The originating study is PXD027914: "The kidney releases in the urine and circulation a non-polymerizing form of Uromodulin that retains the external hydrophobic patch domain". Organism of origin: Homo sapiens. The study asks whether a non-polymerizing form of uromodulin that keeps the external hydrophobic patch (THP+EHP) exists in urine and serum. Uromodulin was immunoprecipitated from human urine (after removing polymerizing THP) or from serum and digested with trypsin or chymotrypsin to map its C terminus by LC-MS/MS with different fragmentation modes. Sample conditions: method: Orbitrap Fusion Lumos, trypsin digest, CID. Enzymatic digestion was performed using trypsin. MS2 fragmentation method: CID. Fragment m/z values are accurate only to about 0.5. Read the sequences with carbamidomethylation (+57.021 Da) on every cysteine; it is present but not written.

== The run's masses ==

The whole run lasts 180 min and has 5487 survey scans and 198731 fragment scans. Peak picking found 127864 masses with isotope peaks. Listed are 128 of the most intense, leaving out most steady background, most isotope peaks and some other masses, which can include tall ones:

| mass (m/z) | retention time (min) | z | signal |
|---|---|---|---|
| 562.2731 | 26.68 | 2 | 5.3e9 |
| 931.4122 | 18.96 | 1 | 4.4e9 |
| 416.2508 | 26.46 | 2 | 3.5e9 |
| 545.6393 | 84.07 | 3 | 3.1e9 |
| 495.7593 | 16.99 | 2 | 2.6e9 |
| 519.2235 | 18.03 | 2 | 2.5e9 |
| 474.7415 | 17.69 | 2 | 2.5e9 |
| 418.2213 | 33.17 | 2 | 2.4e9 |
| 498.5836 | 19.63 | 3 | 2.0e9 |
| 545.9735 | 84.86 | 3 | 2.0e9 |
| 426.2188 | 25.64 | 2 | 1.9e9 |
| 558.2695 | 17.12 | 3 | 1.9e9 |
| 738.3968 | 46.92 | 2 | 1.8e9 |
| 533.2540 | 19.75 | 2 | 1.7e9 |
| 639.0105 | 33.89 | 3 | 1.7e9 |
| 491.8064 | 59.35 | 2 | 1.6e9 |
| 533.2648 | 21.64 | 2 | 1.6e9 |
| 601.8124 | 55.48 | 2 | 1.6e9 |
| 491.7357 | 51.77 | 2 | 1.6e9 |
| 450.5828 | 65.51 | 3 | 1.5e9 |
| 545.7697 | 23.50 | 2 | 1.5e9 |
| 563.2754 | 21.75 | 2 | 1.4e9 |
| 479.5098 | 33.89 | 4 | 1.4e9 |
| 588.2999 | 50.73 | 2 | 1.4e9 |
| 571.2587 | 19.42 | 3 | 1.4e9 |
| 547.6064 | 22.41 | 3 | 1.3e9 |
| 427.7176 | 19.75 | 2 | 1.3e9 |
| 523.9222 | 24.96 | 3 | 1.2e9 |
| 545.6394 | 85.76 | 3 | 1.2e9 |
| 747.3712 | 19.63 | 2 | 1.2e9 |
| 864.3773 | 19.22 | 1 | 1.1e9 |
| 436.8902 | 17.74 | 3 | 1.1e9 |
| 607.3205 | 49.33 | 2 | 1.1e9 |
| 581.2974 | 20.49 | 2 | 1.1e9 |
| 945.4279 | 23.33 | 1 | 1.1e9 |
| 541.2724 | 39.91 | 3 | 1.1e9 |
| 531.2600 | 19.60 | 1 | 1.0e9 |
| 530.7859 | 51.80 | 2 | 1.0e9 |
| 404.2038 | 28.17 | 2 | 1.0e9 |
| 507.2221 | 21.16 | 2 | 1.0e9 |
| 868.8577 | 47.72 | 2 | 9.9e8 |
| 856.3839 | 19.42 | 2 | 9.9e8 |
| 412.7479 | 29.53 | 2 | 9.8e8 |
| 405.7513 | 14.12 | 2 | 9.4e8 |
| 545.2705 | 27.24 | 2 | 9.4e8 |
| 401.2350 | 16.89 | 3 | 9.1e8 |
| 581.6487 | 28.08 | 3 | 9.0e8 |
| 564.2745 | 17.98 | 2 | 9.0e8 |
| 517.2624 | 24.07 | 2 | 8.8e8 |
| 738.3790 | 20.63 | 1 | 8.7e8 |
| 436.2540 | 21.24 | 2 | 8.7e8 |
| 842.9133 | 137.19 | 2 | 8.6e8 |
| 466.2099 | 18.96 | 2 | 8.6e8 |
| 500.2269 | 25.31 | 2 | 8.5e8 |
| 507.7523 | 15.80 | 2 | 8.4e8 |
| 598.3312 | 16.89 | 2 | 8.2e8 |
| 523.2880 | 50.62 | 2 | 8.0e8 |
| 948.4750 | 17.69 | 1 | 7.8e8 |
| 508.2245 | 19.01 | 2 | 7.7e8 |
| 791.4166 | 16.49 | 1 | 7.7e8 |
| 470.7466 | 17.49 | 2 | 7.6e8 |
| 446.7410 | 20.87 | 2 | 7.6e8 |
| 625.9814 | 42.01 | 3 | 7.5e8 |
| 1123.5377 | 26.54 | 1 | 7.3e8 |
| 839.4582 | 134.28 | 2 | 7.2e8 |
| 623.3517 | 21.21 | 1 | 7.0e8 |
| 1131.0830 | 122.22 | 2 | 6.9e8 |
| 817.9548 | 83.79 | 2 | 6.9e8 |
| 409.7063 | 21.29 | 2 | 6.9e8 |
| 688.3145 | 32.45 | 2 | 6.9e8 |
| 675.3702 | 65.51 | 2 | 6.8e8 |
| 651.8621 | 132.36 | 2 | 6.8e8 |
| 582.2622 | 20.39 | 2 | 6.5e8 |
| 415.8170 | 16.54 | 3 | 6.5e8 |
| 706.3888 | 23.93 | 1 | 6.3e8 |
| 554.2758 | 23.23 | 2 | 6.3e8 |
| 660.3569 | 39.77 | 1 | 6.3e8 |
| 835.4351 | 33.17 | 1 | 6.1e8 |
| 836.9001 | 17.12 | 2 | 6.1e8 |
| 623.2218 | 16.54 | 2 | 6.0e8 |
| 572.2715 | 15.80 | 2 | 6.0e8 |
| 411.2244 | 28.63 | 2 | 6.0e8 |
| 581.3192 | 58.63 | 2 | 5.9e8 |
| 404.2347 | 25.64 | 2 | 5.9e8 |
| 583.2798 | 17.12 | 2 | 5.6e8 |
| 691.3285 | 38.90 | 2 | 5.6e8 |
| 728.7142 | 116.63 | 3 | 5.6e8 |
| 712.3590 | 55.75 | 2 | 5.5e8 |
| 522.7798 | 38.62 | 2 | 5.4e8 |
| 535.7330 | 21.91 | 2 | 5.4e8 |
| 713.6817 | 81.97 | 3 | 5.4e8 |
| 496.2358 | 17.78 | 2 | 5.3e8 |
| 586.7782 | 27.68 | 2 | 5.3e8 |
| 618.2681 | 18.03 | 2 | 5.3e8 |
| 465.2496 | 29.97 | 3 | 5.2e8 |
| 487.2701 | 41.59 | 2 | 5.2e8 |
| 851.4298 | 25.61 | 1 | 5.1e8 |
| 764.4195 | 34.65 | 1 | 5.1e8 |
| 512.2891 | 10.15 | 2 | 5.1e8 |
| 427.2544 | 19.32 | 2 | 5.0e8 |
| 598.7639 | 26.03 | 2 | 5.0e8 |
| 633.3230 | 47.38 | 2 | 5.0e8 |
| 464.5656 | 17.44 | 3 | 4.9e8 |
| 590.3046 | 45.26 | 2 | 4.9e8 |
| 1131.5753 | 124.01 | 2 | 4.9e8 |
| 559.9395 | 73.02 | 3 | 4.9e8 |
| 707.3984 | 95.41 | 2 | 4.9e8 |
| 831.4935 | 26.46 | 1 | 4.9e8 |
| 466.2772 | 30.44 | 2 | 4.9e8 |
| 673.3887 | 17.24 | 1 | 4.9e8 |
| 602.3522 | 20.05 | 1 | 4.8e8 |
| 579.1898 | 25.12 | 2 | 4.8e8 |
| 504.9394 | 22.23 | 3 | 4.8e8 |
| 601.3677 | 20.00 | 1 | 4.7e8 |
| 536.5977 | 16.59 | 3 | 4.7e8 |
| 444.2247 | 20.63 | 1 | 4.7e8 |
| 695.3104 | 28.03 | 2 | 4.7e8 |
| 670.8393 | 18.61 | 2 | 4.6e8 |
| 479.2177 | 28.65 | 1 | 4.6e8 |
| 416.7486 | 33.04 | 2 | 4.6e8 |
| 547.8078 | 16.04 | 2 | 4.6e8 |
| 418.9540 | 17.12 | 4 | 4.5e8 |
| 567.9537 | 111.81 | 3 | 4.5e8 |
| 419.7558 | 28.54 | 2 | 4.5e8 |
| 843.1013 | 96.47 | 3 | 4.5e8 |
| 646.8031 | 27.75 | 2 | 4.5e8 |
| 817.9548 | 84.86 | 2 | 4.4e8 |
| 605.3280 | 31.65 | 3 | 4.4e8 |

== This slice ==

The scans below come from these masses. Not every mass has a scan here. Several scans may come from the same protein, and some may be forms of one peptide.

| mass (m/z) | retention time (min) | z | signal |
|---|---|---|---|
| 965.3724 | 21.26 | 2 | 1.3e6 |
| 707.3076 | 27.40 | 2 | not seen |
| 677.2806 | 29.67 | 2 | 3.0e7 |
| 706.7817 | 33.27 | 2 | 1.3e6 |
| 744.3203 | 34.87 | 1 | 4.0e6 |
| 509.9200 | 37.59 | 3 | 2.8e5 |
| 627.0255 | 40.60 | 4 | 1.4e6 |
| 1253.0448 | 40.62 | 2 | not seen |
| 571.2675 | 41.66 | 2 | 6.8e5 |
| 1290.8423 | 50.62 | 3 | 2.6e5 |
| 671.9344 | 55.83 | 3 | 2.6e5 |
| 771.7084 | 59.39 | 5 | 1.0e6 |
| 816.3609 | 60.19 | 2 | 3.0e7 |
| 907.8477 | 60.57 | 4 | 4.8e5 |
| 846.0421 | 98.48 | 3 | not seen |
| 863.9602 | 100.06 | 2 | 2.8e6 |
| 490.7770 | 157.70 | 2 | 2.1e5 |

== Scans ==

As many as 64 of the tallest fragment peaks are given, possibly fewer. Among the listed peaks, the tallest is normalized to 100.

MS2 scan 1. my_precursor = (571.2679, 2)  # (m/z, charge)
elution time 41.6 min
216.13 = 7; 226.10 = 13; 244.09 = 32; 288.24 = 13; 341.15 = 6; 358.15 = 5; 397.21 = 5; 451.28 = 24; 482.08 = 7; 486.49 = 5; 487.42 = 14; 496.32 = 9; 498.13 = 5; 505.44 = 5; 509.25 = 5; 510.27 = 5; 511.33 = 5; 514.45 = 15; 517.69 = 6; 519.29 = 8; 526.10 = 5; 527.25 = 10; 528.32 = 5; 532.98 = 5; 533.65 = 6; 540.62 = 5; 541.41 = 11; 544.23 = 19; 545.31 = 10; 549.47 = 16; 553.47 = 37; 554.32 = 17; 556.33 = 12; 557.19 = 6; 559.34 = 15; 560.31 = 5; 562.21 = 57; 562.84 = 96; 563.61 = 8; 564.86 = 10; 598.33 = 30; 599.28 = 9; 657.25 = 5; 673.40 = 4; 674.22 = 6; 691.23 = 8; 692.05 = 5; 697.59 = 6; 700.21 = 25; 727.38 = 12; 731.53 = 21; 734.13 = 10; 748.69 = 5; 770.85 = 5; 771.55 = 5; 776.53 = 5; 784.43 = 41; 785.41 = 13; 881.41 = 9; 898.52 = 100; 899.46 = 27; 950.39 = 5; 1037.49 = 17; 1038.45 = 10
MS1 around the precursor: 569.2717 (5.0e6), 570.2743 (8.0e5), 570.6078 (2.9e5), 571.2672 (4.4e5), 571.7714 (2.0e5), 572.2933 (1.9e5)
Assigned peaks:
* 898.52 = y7+
* 562.21 = parent-H2O++
* 784.43 = y6+
* 244.09 = b2+
* 598.33 = y4+
* 899.46 = y7+ iso1
* 451.28 = y3+
* 544.23 = b5+
* 514.45 = y8++
* 226.10 = b2-H2O+
* 785.41 = y6+ iso1
* 288.24 = y2+
* 727.38 = y5+
* 527.25 = b5-NH3+
* 599.28 = y4+ iso1
* 881.41 = y7-NH3+
* 691.23 = b6+
* 216.13 = a2+
* 674.22 = b6-NH3+
* 341.15 = b3-NH3+
* 358.15 = b3+
* 397.21 = b4-H2O+
* 950.39 = b8-NH3+
* 528.32 = b5-NH3+ iso1
* 673.40 = b6-H2O+
Best match: NENGEFYLR, 99%
Protein: EGF-containing fibulin-like extracellular matrix protein 1 (EFEMP1, Q12805)

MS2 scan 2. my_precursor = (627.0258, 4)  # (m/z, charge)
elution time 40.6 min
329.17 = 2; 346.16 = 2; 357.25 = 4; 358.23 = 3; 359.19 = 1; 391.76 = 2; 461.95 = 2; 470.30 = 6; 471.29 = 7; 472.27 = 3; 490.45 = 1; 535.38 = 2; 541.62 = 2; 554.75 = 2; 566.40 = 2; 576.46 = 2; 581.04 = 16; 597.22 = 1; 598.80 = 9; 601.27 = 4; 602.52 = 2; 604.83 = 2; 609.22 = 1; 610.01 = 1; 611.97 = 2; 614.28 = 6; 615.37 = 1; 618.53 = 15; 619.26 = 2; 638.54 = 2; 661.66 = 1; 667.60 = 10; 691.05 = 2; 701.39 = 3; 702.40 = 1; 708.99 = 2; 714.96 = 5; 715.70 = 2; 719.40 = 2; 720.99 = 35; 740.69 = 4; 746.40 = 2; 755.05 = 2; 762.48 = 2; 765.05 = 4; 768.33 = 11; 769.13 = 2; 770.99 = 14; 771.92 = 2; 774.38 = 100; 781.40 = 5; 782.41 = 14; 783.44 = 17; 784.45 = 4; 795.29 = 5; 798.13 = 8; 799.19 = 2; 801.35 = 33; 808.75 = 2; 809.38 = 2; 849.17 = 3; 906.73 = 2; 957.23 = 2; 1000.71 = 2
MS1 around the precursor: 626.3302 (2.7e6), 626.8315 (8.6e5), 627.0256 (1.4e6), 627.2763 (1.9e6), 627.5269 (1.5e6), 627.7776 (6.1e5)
Assigned peaks:
* 774.38 = y19+++
* 720.99 = y18+++
* 783.44 = y6-NH3+
* 782.41 = y6-H2O+
* 768.33 = y19-H2O+++ or y19-NH3+++
* 667.60 = y17+++
* 598.80 = y15-H2O+++
* 798.13 = y20+++ or y13++
* 614.28 = y4+
* 784.45 = y6-NH3+ iso1
* 849.17 = y14++
* 701.39 = y5+
* 906.73 = y15++
* 691.05 = y11++
* 615.37 = y4+ iso1
* 702.40 = y5+ iso1
Best match: NACCSTN(deam)TSQEAHKDVSYLYR, 75% / NACCSTNTSQ(deam)EAHKDVSYLYR, 5%
Protein: Folate receptor alpha (FOLR1, P15328)

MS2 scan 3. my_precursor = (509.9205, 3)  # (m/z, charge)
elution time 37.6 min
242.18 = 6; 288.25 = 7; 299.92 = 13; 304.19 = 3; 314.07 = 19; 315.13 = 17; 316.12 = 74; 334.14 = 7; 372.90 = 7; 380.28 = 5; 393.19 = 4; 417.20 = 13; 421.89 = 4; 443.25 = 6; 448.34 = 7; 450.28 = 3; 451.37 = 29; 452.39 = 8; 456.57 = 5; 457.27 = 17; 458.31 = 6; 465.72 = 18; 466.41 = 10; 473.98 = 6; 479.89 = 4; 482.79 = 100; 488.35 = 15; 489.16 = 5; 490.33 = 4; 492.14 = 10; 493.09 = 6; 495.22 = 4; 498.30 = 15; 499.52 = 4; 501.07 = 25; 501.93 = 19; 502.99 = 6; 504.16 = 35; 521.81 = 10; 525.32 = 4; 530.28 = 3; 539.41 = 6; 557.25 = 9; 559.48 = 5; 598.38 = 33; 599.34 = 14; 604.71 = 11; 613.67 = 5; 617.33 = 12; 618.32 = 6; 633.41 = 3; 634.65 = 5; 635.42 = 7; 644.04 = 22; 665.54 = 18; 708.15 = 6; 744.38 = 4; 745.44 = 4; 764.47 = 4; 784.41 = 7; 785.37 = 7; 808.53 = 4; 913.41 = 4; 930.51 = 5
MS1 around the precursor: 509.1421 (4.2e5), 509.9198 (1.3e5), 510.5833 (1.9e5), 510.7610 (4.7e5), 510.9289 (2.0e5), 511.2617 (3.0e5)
Relative to scan 1, the neutral mass is about 386.22 Da heavier. Recurring here: scan 1's y2+, y3+, y4+ and y6+. Shifted by that mass: scan 1's b3+ to 744.38 (b7+ here), b5+ to 930.51 (b9+ here).
Assigned peaks:
* 504.16 = parent-H2O+++
* 598.38 = y4+
* 451.37 = y3+
* 644.04 = y11++
* 465.72 = b9++
* 599.34 = y4+ iso1
* 299.92 = y4++
* 452.39 = y3+ iso1
* 372.90 = b7++
* 784.41 = y6+
* 288.25 = y2+
* 242.18 = b2+
* 539.41 = b10++
* 930.51 = b9+
* 744.38 = b7+
* 450.28 = y7++
Best match: IKSGNEN(deam)GEFYLR, 90% / IKSGN(deam)ENGEFYLR, 5%
Protein: EGF-containing fibulin-like extracellular matrix protein 1 (EFEMP1, Q12805)

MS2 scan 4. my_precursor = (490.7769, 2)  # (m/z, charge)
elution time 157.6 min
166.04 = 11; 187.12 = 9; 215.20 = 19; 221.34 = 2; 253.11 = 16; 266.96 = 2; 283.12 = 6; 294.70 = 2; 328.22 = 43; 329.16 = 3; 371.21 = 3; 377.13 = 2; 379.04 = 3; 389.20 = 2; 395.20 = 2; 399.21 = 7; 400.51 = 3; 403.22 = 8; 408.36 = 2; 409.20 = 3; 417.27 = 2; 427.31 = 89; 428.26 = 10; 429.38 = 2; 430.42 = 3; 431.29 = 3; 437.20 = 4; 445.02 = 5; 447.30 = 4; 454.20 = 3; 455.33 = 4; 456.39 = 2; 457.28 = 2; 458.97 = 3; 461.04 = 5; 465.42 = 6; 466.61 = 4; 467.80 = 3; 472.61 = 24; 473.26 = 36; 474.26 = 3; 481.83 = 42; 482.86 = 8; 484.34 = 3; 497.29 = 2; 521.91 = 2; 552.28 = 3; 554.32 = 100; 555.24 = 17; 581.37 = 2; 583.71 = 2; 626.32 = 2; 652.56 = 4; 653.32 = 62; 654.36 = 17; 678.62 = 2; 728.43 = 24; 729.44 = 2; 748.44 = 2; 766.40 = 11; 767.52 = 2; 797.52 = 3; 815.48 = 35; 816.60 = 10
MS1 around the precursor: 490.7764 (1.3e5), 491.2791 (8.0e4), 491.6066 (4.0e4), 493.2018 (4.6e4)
Assigned peaks:
* 554.32 = y5+
* 427.31 = b4+
* 653.32 = y6+
* 328.22 = b3+
* 481.83 = parent-H2O++
* 815.48 = b8+
* 728.43 = b7+
* 215.20 = b2+
* 555.24 = y5+ iso1
* 654.36 = y6+ iso1
* 253.11 = y2+
* 766.40 = y7+
* 166.04 = y1+
* 816.60 = b8+ iso1
* 428.26 = b4+ iso1
* 187.12 = a2+
* 484.34 = b5+
* 409.20 = b4-H2O+
* 797.52 = b8-H2O+
* 729.44 = b7+ iso1
* 497.29 = y4+
* 767.52 = y7+ iso1
* 581.37 = b6+
* 748.44 = y7-H2O+
Best match: TIIVGPFSF, 99%
Protein: EGF-containing fibulin-like extracellular matrix protein 1 (EFEMP1, Q12805)

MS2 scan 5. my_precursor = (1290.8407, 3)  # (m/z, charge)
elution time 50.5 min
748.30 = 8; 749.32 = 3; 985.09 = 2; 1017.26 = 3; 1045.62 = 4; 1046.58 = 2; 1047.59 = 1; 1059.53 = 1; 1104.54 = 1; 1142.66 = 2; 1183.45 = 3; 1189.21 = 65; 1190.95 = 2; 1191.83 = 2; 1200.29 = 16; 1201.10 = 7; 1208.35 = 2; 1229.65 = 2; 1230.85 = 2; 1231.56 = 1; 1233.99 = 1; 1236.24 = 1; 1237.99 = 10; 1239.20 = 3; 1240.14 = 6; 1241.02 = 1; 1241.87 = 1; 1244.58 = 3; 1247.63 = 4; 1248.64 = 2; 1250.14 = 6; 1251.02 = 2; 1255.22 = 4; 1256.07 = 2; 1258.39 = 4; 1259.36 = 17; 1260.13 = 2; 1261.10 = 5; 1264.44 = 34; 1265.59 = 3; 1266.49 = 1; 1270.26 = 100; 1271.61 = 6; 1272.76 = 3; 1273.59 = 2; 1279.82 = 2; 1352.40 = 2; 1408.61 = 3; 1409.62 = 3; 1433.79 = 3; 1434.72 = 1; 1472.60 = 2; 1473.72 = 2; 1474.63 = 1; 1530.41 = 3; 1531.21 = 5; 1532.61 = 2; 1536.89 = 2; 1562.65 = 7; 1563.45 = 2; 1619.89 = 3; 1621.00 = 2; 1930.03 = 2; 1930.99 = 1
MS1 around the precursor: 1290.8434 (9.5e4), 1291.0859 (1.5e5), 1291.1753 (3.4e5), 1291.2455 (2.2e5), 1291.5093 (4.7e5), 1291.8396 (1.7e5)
Assigned peaks:
* 1189.21 = y18++
* 1264.44 = b10+ or b20++
* 1200.29 = b19++
* 748.30 = b6+
* 749.32 = b6+ iso1
* 1619.89 = y25++
* 1472.60 = y11+
* 1473.72 = y11+ iso1
* 1190.95 = b19-H2O++
Best match: SRTCQDINECETTNECREDEM(ox)CWNYHGGFR, 90%
Protein: EGF-containing fibulin-like extracellular matrix protein 1 (EFEMP1, Q12805)

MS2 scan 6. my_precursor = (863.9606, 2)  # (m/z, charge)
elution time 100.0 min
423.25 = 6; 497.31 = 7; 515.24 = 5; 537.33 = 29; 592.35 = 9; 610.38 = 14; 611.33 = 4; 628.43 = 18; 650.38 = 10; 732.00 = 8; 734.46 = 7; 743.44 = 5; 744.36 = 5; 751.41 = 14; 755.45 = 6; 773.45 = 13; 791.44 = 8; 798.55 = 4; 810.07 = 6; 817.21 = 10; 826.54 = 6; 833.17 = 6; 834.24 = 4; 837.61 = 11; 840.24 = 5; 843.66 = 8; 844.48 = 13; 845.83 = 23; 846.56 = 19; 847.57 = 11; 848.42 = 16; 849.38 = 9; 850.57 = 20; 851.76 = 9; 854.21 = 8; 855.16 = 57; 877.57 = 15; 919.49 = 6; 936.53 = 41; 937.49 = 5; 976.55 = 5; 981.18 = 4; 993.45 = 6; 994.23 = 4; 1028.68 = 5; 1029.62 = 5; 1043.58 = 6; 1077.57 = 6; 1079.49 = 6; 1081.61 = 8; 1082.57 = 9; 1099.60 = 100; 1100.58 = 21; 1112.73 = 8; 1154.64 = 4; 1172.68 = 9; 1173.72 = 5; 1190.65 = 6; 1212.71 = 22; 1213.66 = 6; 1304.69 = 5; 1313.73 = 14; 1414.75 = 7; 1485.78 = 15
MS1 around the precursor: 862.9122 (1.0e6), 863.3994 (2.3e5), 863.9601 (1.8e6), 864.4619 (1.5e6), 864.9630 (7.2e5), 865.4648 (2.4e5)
Assigned peaks:
* 1099.60 = y9+
* 855.16 = parent-H2O++
* 936.53 = y8+
* 537.33 = y4+
* 1212.71 = y10+
* 1100.58 = y9+ iso1
* 628.43 = b6+
* 848.42 = y7-NH3+
* 1485.78 = y13+
* 610.38 = b6-H2O+
* 751.41 = y6+
* 1313.73 = y11+
* 773.45 = b7-H2O+
* 844.48 = b8-H2O+
* 650.38 = y5+
* 1082.57 = y9-NH3+
* 1172.68 = b11-H2O+
* 849.38 = y7-NH3+ iso1
* 791.44 = b7+
* 1081.61 = y9-H2O+
* 1414.75 = y12+
* 497.31 = b5-H2O+
* 1190.65 = b11+
* 1077.57 = b10+
* 423.25 = y3+
* 919.49 = y8-NH3+
* 1213.66 = y10+ iso1
* 976.55 = b9+
* 743.44 = y13++
* 1304.69 = b12+
* 937.49 = y8+ iso1
* 515.24 = b5+
Best match: IQATTIYANTINTFR, 99%
Protein: EGF-containing fibulin-like extracellular matrix protein 1 (EFEMP1, Q12805)

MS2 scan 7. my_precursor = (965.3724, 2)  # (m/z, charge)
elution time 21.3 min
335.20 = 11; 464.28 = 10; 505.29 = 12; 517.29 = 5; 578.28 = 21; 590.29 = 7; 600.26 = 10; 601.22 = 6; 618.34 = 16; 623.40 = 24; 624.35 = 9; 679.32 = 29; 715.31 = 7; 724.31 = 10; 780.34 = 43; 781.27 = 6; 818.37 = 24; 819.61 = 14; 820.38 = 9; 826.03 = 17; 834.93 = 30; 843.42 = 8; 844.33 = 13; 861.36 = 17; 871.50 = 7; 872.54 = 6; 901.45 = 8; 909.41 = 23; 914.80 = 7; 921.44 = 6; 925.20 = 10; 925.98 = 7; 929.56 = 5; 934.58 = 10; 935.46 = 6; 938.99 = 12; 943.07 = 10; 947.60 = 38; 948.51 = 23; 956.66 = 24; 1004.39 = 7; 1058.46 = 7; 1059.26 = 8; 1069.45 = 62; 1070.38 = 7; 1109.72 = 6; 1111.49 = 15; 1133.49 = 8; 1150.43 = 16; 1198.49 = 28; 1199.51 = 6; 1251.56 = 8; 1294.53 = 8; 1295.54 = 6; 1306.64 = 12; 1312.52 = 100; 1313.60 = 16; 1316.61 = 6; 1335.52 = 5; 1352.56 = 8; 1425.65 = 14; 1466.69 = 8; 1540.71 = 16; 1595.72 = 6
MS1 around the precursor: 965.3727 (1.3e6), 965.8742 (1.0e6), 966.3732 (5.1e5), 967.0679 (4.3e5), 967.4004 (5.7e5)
Assigned peaks:
* 1312.52 = y10+
* 1069.45 = y8+
* 780.34 = y6+
* 834.93 = y13++
* 679.32 = y5+
* 1198.49 = y9+
* 956.66 = parent-H2O++
* 909.41 = y7+
* 578.28 = y4+
* 861.36 = b7+
* 826.03 = y13-H2O++
* 1313.60 = y10+ iso1
* 1540.71 = y12+
* 618.34 = b5+
* 1150.43 = b9+
* 1425.65 = y11+
* 844.33 = b7-NH3+
* 505.29 = b4+
* 335.20 = y2+
* 600.26 = b5-H2O+
* 464.28 = y3+
* 1294.53 = y10-H2O+
* 843.42 = b7-H2O+
* 1466.69 = b12+
* 1133.49 = b9-NH3+
* 1251.56 = b10+
* 1352.56 = b11+
* 914.80 = y14++
* 715.31 = b6-NH3+
* 1070.38 = y8+ iso1
* 1004.39 = b8-NH3+
* 590.29 = a5+
* 781.27 = y6+ iso1
* 1199.51 = y9+ iso1
* 1595.72 = b13+
* 1335.52 = b11-NH3+
Best match: TCQDINECETTNECR, 99%
Protein: EGF-containing fibulin-like extracellular matrix protein 1 (EFEMP1, Q12805)

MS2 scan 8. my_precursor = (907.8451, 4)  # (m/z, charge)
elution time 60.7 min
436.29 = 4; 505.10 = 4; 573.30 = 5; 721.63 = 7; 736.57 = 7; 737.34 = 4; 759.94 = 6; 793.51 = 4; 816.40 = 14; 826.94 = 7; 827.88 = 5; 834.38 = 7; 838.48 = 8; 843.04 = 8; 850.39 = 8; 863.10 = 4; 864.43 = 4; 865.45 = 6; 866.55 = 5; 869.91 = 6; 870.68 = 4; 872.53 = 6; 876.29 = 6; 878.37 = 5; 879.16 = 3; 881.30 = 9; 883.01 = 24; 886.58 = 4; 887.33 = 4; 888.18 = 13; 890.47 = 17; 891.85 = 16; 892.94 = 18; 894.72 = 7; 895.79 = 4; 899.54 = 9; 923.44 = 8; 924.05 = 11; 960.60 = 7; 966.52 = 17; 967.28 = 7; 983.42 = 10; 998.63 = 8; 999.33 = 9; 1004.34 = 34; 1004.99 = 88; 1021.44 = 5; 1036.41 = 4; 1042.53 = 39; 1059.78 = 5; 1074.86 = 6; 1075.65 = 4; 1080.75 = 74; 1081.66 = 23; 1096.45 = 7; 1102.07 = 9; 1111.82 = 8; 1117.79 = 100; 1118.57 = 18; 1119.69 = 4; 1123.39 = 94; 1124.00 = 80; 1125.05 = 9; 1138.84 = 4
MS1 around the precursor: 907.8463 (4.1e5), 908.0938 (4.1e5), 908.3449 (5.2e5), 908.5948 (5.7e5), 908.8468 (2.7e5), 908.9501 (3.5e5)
Assigned peaks:
* 1123.39 = y26+++
* 1080.75 = y25+++
* 1042.53 = y24+++
* 1004.34 = y23+++ or b8-NH3+
* 966.52 = y22+++
* 850.39 = y7+
* 573.30 = y5+
* 1036.41 = y8+
* 505.10 = b4+
* 436.29 = y4+
Best match: TCQDINECETTN(deam)ECREDEM(ox)CWNYHGGFR, 50% / TCQDINECETTNECREDEM(ox)CWN(deam)YHGGFR, 15% / TCQDIN(deam)ECETTNECREDEM(ox)CWNYHGGFR, 15%
Protein: EGF-containing fibulin-like extracellular matrix protein 1 (EFEMP1, Q12805)

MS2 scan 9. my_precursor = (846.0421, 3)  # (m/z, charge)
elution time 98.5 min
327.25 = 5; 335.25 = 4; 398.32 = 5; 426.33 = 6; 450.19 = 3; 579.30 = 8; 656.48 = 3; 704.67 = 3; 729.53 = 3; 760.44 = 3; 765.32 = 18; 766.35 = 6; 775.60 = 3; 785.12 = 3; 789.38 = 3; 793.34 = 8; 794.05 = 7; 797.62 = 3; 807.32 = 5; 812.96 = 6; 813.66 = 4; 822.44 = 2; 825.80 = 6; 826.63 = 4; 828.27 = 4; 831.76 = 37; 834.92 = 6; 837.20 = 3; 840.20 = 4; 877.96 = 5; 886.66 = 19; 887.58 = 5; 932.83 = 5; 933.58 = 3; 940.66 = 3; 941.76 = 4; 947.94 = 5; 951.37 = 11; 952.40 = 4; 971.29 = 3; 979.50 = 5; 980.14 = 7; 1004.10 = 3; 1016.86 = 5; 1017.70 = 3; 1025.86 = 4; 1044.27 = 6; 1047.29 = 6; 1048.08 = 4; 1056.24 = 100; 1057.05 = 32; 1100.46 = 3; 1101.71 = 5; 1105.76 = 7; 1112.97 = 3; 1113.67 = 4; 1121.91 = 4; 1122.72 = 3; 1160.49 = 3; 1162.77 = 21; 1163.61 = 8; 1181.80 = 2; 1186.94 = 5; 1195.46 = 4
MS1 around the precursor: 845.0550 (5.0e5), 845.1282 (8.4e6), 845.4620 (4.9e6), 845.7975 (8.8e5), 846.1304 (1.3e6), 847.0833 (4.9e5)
Assigned peaks:
* 1056.24 = y15++
* 1162.77 = y17++
* 886.66 = b14++
* 765.32 = y5+
* 951.37 = y6+
* 579.30 = y4+
* 426.33 = b4+
* 766.35 = y5+ iso1
* 327.25 = b3+
* 979.50 = b15++
* 335.25 = y2+
* 952.40 = y6+ iso1
* 450.19 = y3+
Best match: VLNVPLCKEDCEQWWEDCR, 99%
Protein: Folate receptor alpha (FOLR1, P15328)

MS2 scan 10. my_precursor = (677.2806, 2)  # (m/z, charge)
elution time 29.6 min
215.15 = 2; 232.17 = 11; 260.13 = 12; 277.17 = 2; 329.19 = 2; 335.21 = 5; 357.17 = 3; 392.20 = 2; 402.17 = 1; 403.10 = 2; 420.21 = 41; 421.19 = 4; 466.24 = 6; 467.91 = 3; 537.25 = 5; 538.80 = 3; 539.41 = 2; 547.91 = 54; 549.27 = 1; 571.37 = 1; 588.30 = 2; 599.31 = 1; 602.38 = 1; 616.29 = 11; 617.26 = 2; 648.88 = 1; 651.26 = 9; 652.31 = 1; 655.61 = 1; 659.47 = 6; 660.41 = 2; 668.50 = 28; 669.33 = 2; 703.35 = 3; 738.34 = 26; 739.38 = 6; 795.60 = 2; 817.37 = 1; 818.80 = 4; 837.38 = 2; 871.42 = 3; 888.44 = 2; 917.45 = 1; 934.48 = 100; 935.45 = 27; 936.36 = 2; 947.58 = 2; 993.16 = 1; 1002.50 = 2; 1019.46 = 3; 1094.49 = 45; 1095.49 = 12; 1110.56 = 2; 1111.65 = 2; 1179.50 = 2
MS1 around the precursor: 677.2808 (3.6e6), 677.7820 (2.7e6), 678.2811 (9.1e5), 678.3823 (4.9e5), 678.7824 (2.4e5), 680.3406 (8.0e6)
Assigned peaks:
* 934.48 = y8+
* 547.91 = y9++
* 1094.49 = y9+
* 420.21 = b3+
* 668.50 = parent-H2O++
* 935.45 = y8+ iso1
* 738.34 = y6+
* 1095.49 = y9+ iso1
* 260.13 = b2+
* 232.17 = a2+
* 616.29 = b5+
* 651.26 = y5+
* 466.24 = y3+
* 739.38 = y6+ iso1
* 335.21 = y2+
* 537.25 = y4+
* 421.19 = b3+ iso1
* 871.42 = b8-NH3+
* 1019.46 = b9+
* 703.35 = b6+
* 538.80 = y9-H2O++
* 467.91 = y8++
* 392.20 = a3+
* 837.38 = y7+
* 888.44 = b8+
* 1179.50 = b10+
* 617.26 = b5+ iso1
* 652.31 = y5+ iso1
* 817.37 = b7+
Best match: CVCPVSNAMCR, 99%
Protein: EGF-containing fibulin-like extracellular matrix protein 1 (EFEMP1, Q12805)

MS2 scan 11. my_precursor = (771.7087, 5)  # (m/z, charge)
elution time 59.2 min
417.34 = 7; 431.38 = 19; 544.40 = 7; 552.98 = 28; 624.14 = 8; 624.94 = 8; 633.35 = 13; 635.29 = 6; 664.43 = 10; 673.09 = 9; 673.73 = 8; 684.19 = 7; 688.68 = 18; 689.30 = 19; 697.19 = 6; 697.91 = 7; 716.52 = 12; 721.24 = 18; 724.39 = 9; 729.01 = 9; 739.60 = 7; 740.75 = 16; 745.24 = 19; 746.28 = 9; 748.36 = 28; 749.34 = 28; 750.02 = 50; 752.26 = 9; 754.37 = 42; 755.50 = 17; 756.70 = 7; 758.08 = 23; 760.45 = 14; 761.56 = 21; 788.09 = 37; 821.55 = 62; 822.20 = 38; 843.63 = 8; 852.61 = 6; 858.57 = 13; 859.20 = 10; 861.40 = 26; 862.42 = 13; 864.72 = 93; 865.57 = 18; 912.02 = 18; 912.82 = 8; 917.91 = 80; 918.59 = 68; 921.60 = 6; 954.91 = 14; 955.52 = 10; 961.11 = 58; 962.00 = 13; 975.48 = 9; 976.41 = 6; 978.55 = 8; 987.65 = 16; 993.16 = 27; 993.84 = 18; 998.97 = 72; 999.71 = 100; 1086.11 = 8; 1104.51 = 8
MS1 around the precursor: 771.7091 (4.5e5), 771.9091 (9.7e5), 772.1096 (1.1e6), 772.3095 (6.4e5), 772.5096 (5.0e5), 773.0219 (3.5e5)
Assigned peaks:
* 999.71 = b16++
* 864.72 = y20+++
* 917.91 = y21+++
* 998.97 = y23+++
* 821.55 = y19+++
* 961.11 = y22+++
* 754.37 = y17+++
* 788.09 = y18+++
* 748.36 = b6+
* 552.98 = b9++
* 861.40 = b7+
* 431.38 = b7++
* 633.35 = b5+
* 862.42 = b7+ iso1
* 664.43 = y10++
* 729.01 = y11++
* 673.09 = y15+++
* 975.48 = b8+
* 1104.51 = b9+
* 697.19 = b11++
* 976.41 = b8+ iso1
Best match: SRTCQDINECETTNECREDEMCWNYHGGFR, 90%
Protein: EGF-containing fibulin-like extracellular matrix protein 1 (EFEMP1, Q12805)

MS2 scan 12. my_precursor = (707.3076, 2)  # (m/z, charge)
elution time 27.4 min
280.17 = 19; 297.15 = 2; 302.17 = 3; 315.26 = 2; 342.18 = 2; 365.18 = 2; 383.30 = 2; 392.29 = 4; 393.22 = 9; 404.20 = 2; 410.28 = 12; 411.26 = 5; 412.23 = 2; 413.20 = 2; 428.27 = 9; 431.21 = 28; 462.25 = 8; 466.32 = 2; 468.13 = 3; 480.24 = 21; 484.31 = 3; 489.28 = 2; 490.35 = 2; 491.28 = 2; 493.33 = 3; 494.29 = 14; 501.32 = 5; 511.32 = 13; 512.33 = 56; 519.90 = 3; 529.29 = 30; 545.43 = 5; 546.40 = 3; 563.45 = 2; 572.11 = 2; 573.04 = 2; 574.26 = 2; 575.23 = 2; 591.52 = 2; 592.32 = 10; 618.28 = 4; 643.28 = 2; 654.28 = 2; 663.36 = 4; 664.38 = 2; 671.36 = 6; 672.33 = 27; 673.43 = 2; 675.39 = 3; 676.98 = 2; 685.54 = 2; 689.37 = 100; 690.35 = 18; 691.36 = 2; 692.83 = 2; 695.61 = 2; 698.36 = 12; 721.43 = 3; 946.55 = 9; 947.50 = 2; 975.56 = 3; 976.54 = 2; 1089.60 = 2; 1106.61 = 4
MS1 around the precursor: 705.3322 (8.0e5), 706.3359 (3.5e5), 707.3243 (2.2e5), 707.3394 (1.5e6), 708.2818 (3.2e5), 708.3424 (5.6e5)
Assigned peaks:
* 280.17 = a2+
* 698.36 = parent-H2O++
* 946.55 = y8+
* 501.32 = y4+
* 1106.61 = y9+
* 721.43 = y6+
* 484.31 = y4-NH3+
* 468.13 = b3+
* 1089.60 = y9-NH3+
* 947.50 = y8+ iso1
Best match: CM(ox)CPQGYQVVR, 65%
Protein: EGF-containing fibulin-like extracellular matrix protein 1 (EFEMP1, Q12805), if the peptide is right

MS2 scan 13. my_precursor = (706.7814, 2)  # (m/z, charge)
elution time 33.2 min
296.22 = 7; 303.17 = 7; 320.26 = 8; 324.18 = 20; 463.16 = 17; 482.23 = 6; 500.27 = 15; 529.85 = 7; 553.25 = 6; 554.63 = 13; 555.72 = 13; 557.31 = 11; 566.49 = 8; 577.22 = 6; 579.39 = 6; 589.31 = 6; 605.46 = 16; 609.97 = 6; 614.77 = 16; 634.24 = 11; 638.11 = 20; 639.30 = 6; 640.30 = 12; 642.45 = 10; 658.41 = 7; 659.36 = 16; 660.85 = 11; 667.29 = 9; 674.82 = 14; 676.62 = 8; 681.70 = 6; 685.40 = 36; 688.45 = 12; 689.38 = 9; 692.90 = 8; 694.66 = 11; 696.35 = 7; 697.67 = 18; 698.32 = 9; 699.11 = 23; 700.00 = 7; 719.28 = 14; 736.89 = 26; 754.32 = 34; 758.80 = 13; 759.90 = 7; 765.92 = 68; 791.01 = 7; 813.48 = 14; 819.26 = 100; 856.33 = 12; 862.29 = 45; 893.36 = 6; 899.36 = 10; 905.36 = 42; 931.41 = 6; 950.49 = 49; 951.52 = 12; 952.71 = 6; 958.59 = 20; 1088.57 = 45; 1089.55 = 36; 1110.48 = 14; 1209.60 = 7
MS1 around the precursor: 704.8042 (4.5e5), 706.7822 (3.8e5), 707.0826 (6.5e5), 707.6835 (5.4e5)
Assigned peaks:
* 950.49 = y8+
* 754.32 = y6+
* 697.67 = parent-H2O++
* 463.16 = b3+
* 659.36 = b5+
* 605.46 = y10++
* 1110.48 = y9+
* 555.72 = y9++
* 951.52 = y8+ iso1
* 667.29 = y5+
* 303.17 = b2+
* 1209.60 = y10+
* 931.41 = b8+
* 482.23 = y3+
* 553.25 = y4+
Best match: (carb)-CVCPVSNAM(ox)CR, 90%
Protein: EGF-containing fibulin-like extracellular matrix protein 1 (EFEMP1, Q12805)

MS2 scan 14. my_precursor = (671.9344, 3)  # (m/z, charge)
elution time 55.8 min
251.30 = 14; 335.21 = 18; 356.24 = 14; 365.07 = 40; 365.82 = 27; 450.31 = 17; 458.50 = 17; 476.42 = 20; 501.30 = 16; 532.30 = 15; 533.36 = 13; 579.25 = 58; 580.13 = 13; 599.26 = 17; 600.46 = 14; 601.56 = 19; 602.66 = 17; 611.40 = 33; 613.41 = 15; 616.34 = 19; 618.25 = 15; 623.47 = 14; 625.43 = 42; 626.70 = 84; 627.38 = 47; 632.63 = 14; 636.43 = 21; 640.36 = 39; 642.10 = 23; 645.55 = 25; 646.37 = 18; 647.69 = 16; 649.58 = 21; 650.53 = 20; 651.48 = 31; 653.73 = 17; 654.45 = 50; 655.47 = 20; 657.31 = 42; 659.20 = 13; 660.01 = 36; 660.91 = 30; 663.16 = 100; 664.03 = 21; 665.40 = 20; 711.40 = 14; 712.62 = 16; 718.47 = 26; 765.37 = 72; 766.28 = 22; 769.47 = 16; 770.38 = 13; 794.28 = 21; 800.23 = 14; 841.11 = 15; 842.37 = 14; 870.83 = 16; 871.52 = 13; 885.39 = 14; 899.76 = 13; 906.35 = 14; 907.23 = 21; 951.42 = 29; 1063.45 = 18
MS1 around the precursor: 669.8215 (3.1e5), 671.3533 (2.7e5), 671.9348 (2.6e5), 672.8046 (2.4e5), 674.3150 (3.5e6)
Compared with scan 9, the neutral mass is about 522.32 Da lighter. The peaks in common include scan 9's y2+, y3+, y4+, y5+ and y6+. Moved by the same mass, divided by the ion's charge: scan 9's b14++ to 625.43 (b9++ here), b15++ to 718.47 (b10++ here).
Assigned peaks:
* 765.37 = y5+
* 579.25 = y4+
* 625.43 = b9++
* 951.42 = y6+
* 718.47 = b10++
* 766.28 = y5+ iso1
* 476.42 = y6++
* 1063.45 = b8+
* 335.21 = y2+
* 450.31 = y3+
* 870.83 = y12++
* 532.30 = b8++
* 580.13 = y4+ iso1
Best match: LCKEDCEQWWEDCR, 99%
Protein: Folate receptor alpha (FOLR1, P15328)

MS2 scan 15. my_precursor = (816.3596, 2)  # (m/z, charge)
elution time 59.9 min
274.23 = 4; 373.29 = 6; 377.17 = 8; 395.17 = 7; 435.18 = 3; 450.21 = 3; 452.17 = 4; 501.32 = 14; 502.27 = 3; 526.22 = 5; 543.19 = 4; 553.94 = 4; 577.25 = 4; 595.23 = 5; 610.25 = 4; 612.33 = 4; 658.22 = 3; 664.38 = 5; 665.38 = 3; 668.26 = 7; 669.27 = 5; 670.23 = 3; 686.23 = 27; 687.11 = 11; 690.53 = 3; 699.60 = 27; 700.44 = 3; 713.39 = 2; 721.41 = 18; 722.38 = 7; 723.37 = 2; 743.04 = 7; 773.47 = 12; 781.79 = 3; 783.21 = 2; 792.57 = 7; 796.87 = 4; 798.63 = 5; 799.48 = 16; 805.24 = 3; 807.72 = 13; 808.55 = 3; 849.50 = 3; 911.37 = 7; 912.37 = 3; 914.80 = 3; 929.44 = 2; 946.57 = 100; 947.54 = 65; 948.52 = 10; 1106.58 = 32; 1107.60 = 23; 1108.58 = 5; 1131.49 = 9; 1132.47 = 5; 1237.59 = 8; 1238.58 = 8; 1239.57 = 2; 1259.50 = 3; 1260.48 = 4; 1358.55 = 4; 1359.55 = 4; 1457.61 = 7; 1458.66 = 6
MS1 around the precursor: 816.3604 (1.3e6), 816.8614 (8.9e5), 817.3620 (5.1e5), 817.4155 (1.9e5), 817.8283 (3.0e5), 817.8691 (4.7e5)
Assigned peaks:
* 946.57 = y8+
* 947.54 = y8+ iso1
* 1106.58 = y9+
* 699.60 = y11++
* 686.23 = b5+
* 1107.60 = y9+ iso1
* 721.41 = y6+
* 501.32 = y4+
* 807.72 = parent-H2O++
* 687.11 = b5+ iso1
* 1131.49 = b9+
* 1237.59 = y10+
* 377.17 = b3-H2O+
* 1238.58 = y10+ iso1
* 911.37 = b7+
* 722.38 = y6+ iso1
* 395.17 = b3+
* 668.26 = b5-H2O+
* 1457.61 = b12+
* 743.04 = y12++
* 1458.66 = b12+ iso1
* 373.29 = y3+
* 526.22 = b4+
* 664.38 = y5+
* 1132.47 = b9+ iso1
* 553.94 = y9++
* 274.23 = y2+
* 1358.55 = b11+
* 658.22 = a5+
* 1259.50 = b10+
* 502.27 = y4+ iso1
* 912.37 = b7+ iso1
* 849.50 = y7+
* 665.38 = y5+ iso1
* 783.21 = b6+
* 929.44 = y8-NH3+
Best match: FSCMCPQGYQVVR, 99%
Protein: EGF-containing fibulin-like extracellular matrix protein 1 (EFEMP1, Q12805)

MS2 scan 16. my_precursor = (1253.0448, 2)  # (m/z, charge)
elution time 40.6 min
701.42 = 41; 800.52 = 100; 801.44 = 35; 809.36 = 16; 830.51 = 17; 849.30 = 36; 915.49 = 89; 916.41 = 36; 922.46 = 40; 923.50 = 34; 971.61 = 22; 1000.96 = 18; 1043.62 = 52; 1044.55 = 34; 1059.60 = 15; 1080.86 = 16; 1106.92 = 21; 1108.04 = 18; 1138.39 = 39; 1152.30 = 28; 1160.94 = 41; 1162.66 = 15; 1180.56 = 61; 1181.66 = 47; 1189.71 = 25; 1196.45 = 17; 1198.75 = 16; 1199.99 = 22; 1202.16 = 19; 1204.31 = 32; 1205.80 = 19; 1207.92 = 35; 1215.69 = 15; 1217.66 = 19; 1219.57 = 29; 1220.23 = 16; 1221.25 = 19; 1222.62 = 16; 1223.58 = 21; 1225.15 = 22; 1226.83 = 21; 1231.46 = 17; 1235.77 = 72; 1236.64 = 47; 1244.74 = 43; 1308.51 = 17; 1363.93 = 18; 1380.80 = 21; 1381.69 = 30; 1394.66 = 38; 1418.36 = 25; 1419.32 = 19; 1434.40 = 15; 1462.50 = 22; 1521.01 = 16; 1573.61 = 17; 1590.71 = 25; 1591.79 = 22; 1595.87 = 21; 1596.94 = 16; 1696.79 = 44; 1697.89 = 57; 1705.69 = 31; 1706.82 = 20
Assigned peaks:
* 800.52 = y6+
* 915.49 = y7+
* 1180.56 = y9+
* 1697.89 = y14+ iso1
* 1043.62 = y8+
* 1181.66 = y9+ iso1
* 1696.79 = y14+
* 701.42 = y5+
* 916.41 = y7+ iso1
* 801.44 = y6+ iso1
* 1044.55 = y8+ iso1
* 1705.69 = b15+
* 1590.71 = b14+
* 1591.79 = b14+ iso1
* 1462.50 = b13+
* 1595.87 = y13+
* 1380.80 = y11+
* 1706.82 = b15+ iso1
* 1308.51 = b12-NH3+
* 1573.61 = b14-NH3+
* 1596.94 = y13+ iso1
* 809.36 = b7+
* 1162.66 = y9-H2O+
Best match: NACCSTN(deam)TSQEAHKDVSYLYR, 90%
Protein: Folate receptor alpha (FOLR1, P15328)

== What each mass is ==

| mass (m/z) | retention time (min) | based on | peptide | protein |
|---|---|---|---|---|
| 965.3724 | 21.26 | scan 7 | TCQDINECETTNECR | EFEMP1 |
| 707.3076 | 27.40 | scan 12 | CM(ox)CPQGYQVVR (uncertain) | EFEMP1, if the peptide is right |
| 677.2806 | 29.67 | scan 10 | CVCPVSNAMCR | EFEMP1 |
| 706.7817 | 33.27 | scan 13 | (carb)-CVCPVSNAM(ox)CR | EFEMP1 |
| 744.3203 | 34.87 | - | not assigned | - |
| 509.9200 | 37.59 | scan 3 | IKSGNEN(deam)GEFYLR (site uncertain) | EFEMP1 |
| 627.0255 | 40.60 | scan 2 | NACCSTN(deam)TSQEAHKDVSYLYR (site uncertain) | FOLR1 |
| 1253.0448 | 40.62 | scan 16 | NACCSTN(deam)TSQEAHKDVSYLYR | FOLR1 |
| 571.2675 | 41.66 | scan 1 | NENGEFYLR | EFEMP1 |
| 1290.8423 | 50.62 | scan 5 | SRTCQDINECETTNECREDEM(ox)CWNYHGGFR | EFEMP1 |
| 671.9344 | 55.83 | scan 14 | LCKEDCEQWWEDCR | FOLR1 |
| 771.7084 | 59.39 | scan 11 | SRTCQDINECETTNECREDEMCWNYHGGFR | EFEMP1 |
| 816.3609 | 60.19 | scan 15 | FSCMCPQGYQVVR | EFEMP1 |
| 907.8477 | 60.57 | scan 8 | TCQDINECETTN(deam)ECREDEM(ox)CWNYHGGFR (site uncertain) | EFEMP1 |
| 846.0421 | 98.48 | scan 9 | VLNVPLCKEDCEQWWEDCR | FOLR1 |
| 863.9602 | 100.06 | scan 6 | IQATTIYANTINTFR | EFEMP1 |
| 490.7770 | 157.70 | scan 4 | TIIVGPFSF | EFEMP1 |

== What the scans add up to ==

- Scans 1, 3, 4, 5, 6, 7, 8, 10, 11, 13 and 15: 9 peptides of EGF-containing fibulin-like extracellular matrix protein 1 (EFEMP1, Q12805). These scans cover residues 316-358, 377-387, 413-440 and 485-493 of its 493 residues. Scan 12 may belong here too.
- Scans 2, 9, 14 and 16: 3 peptides of Folate receptor alpha (FOLR1, P15328). These scans cover residues 63-83 and 129-147 of its 257 residues.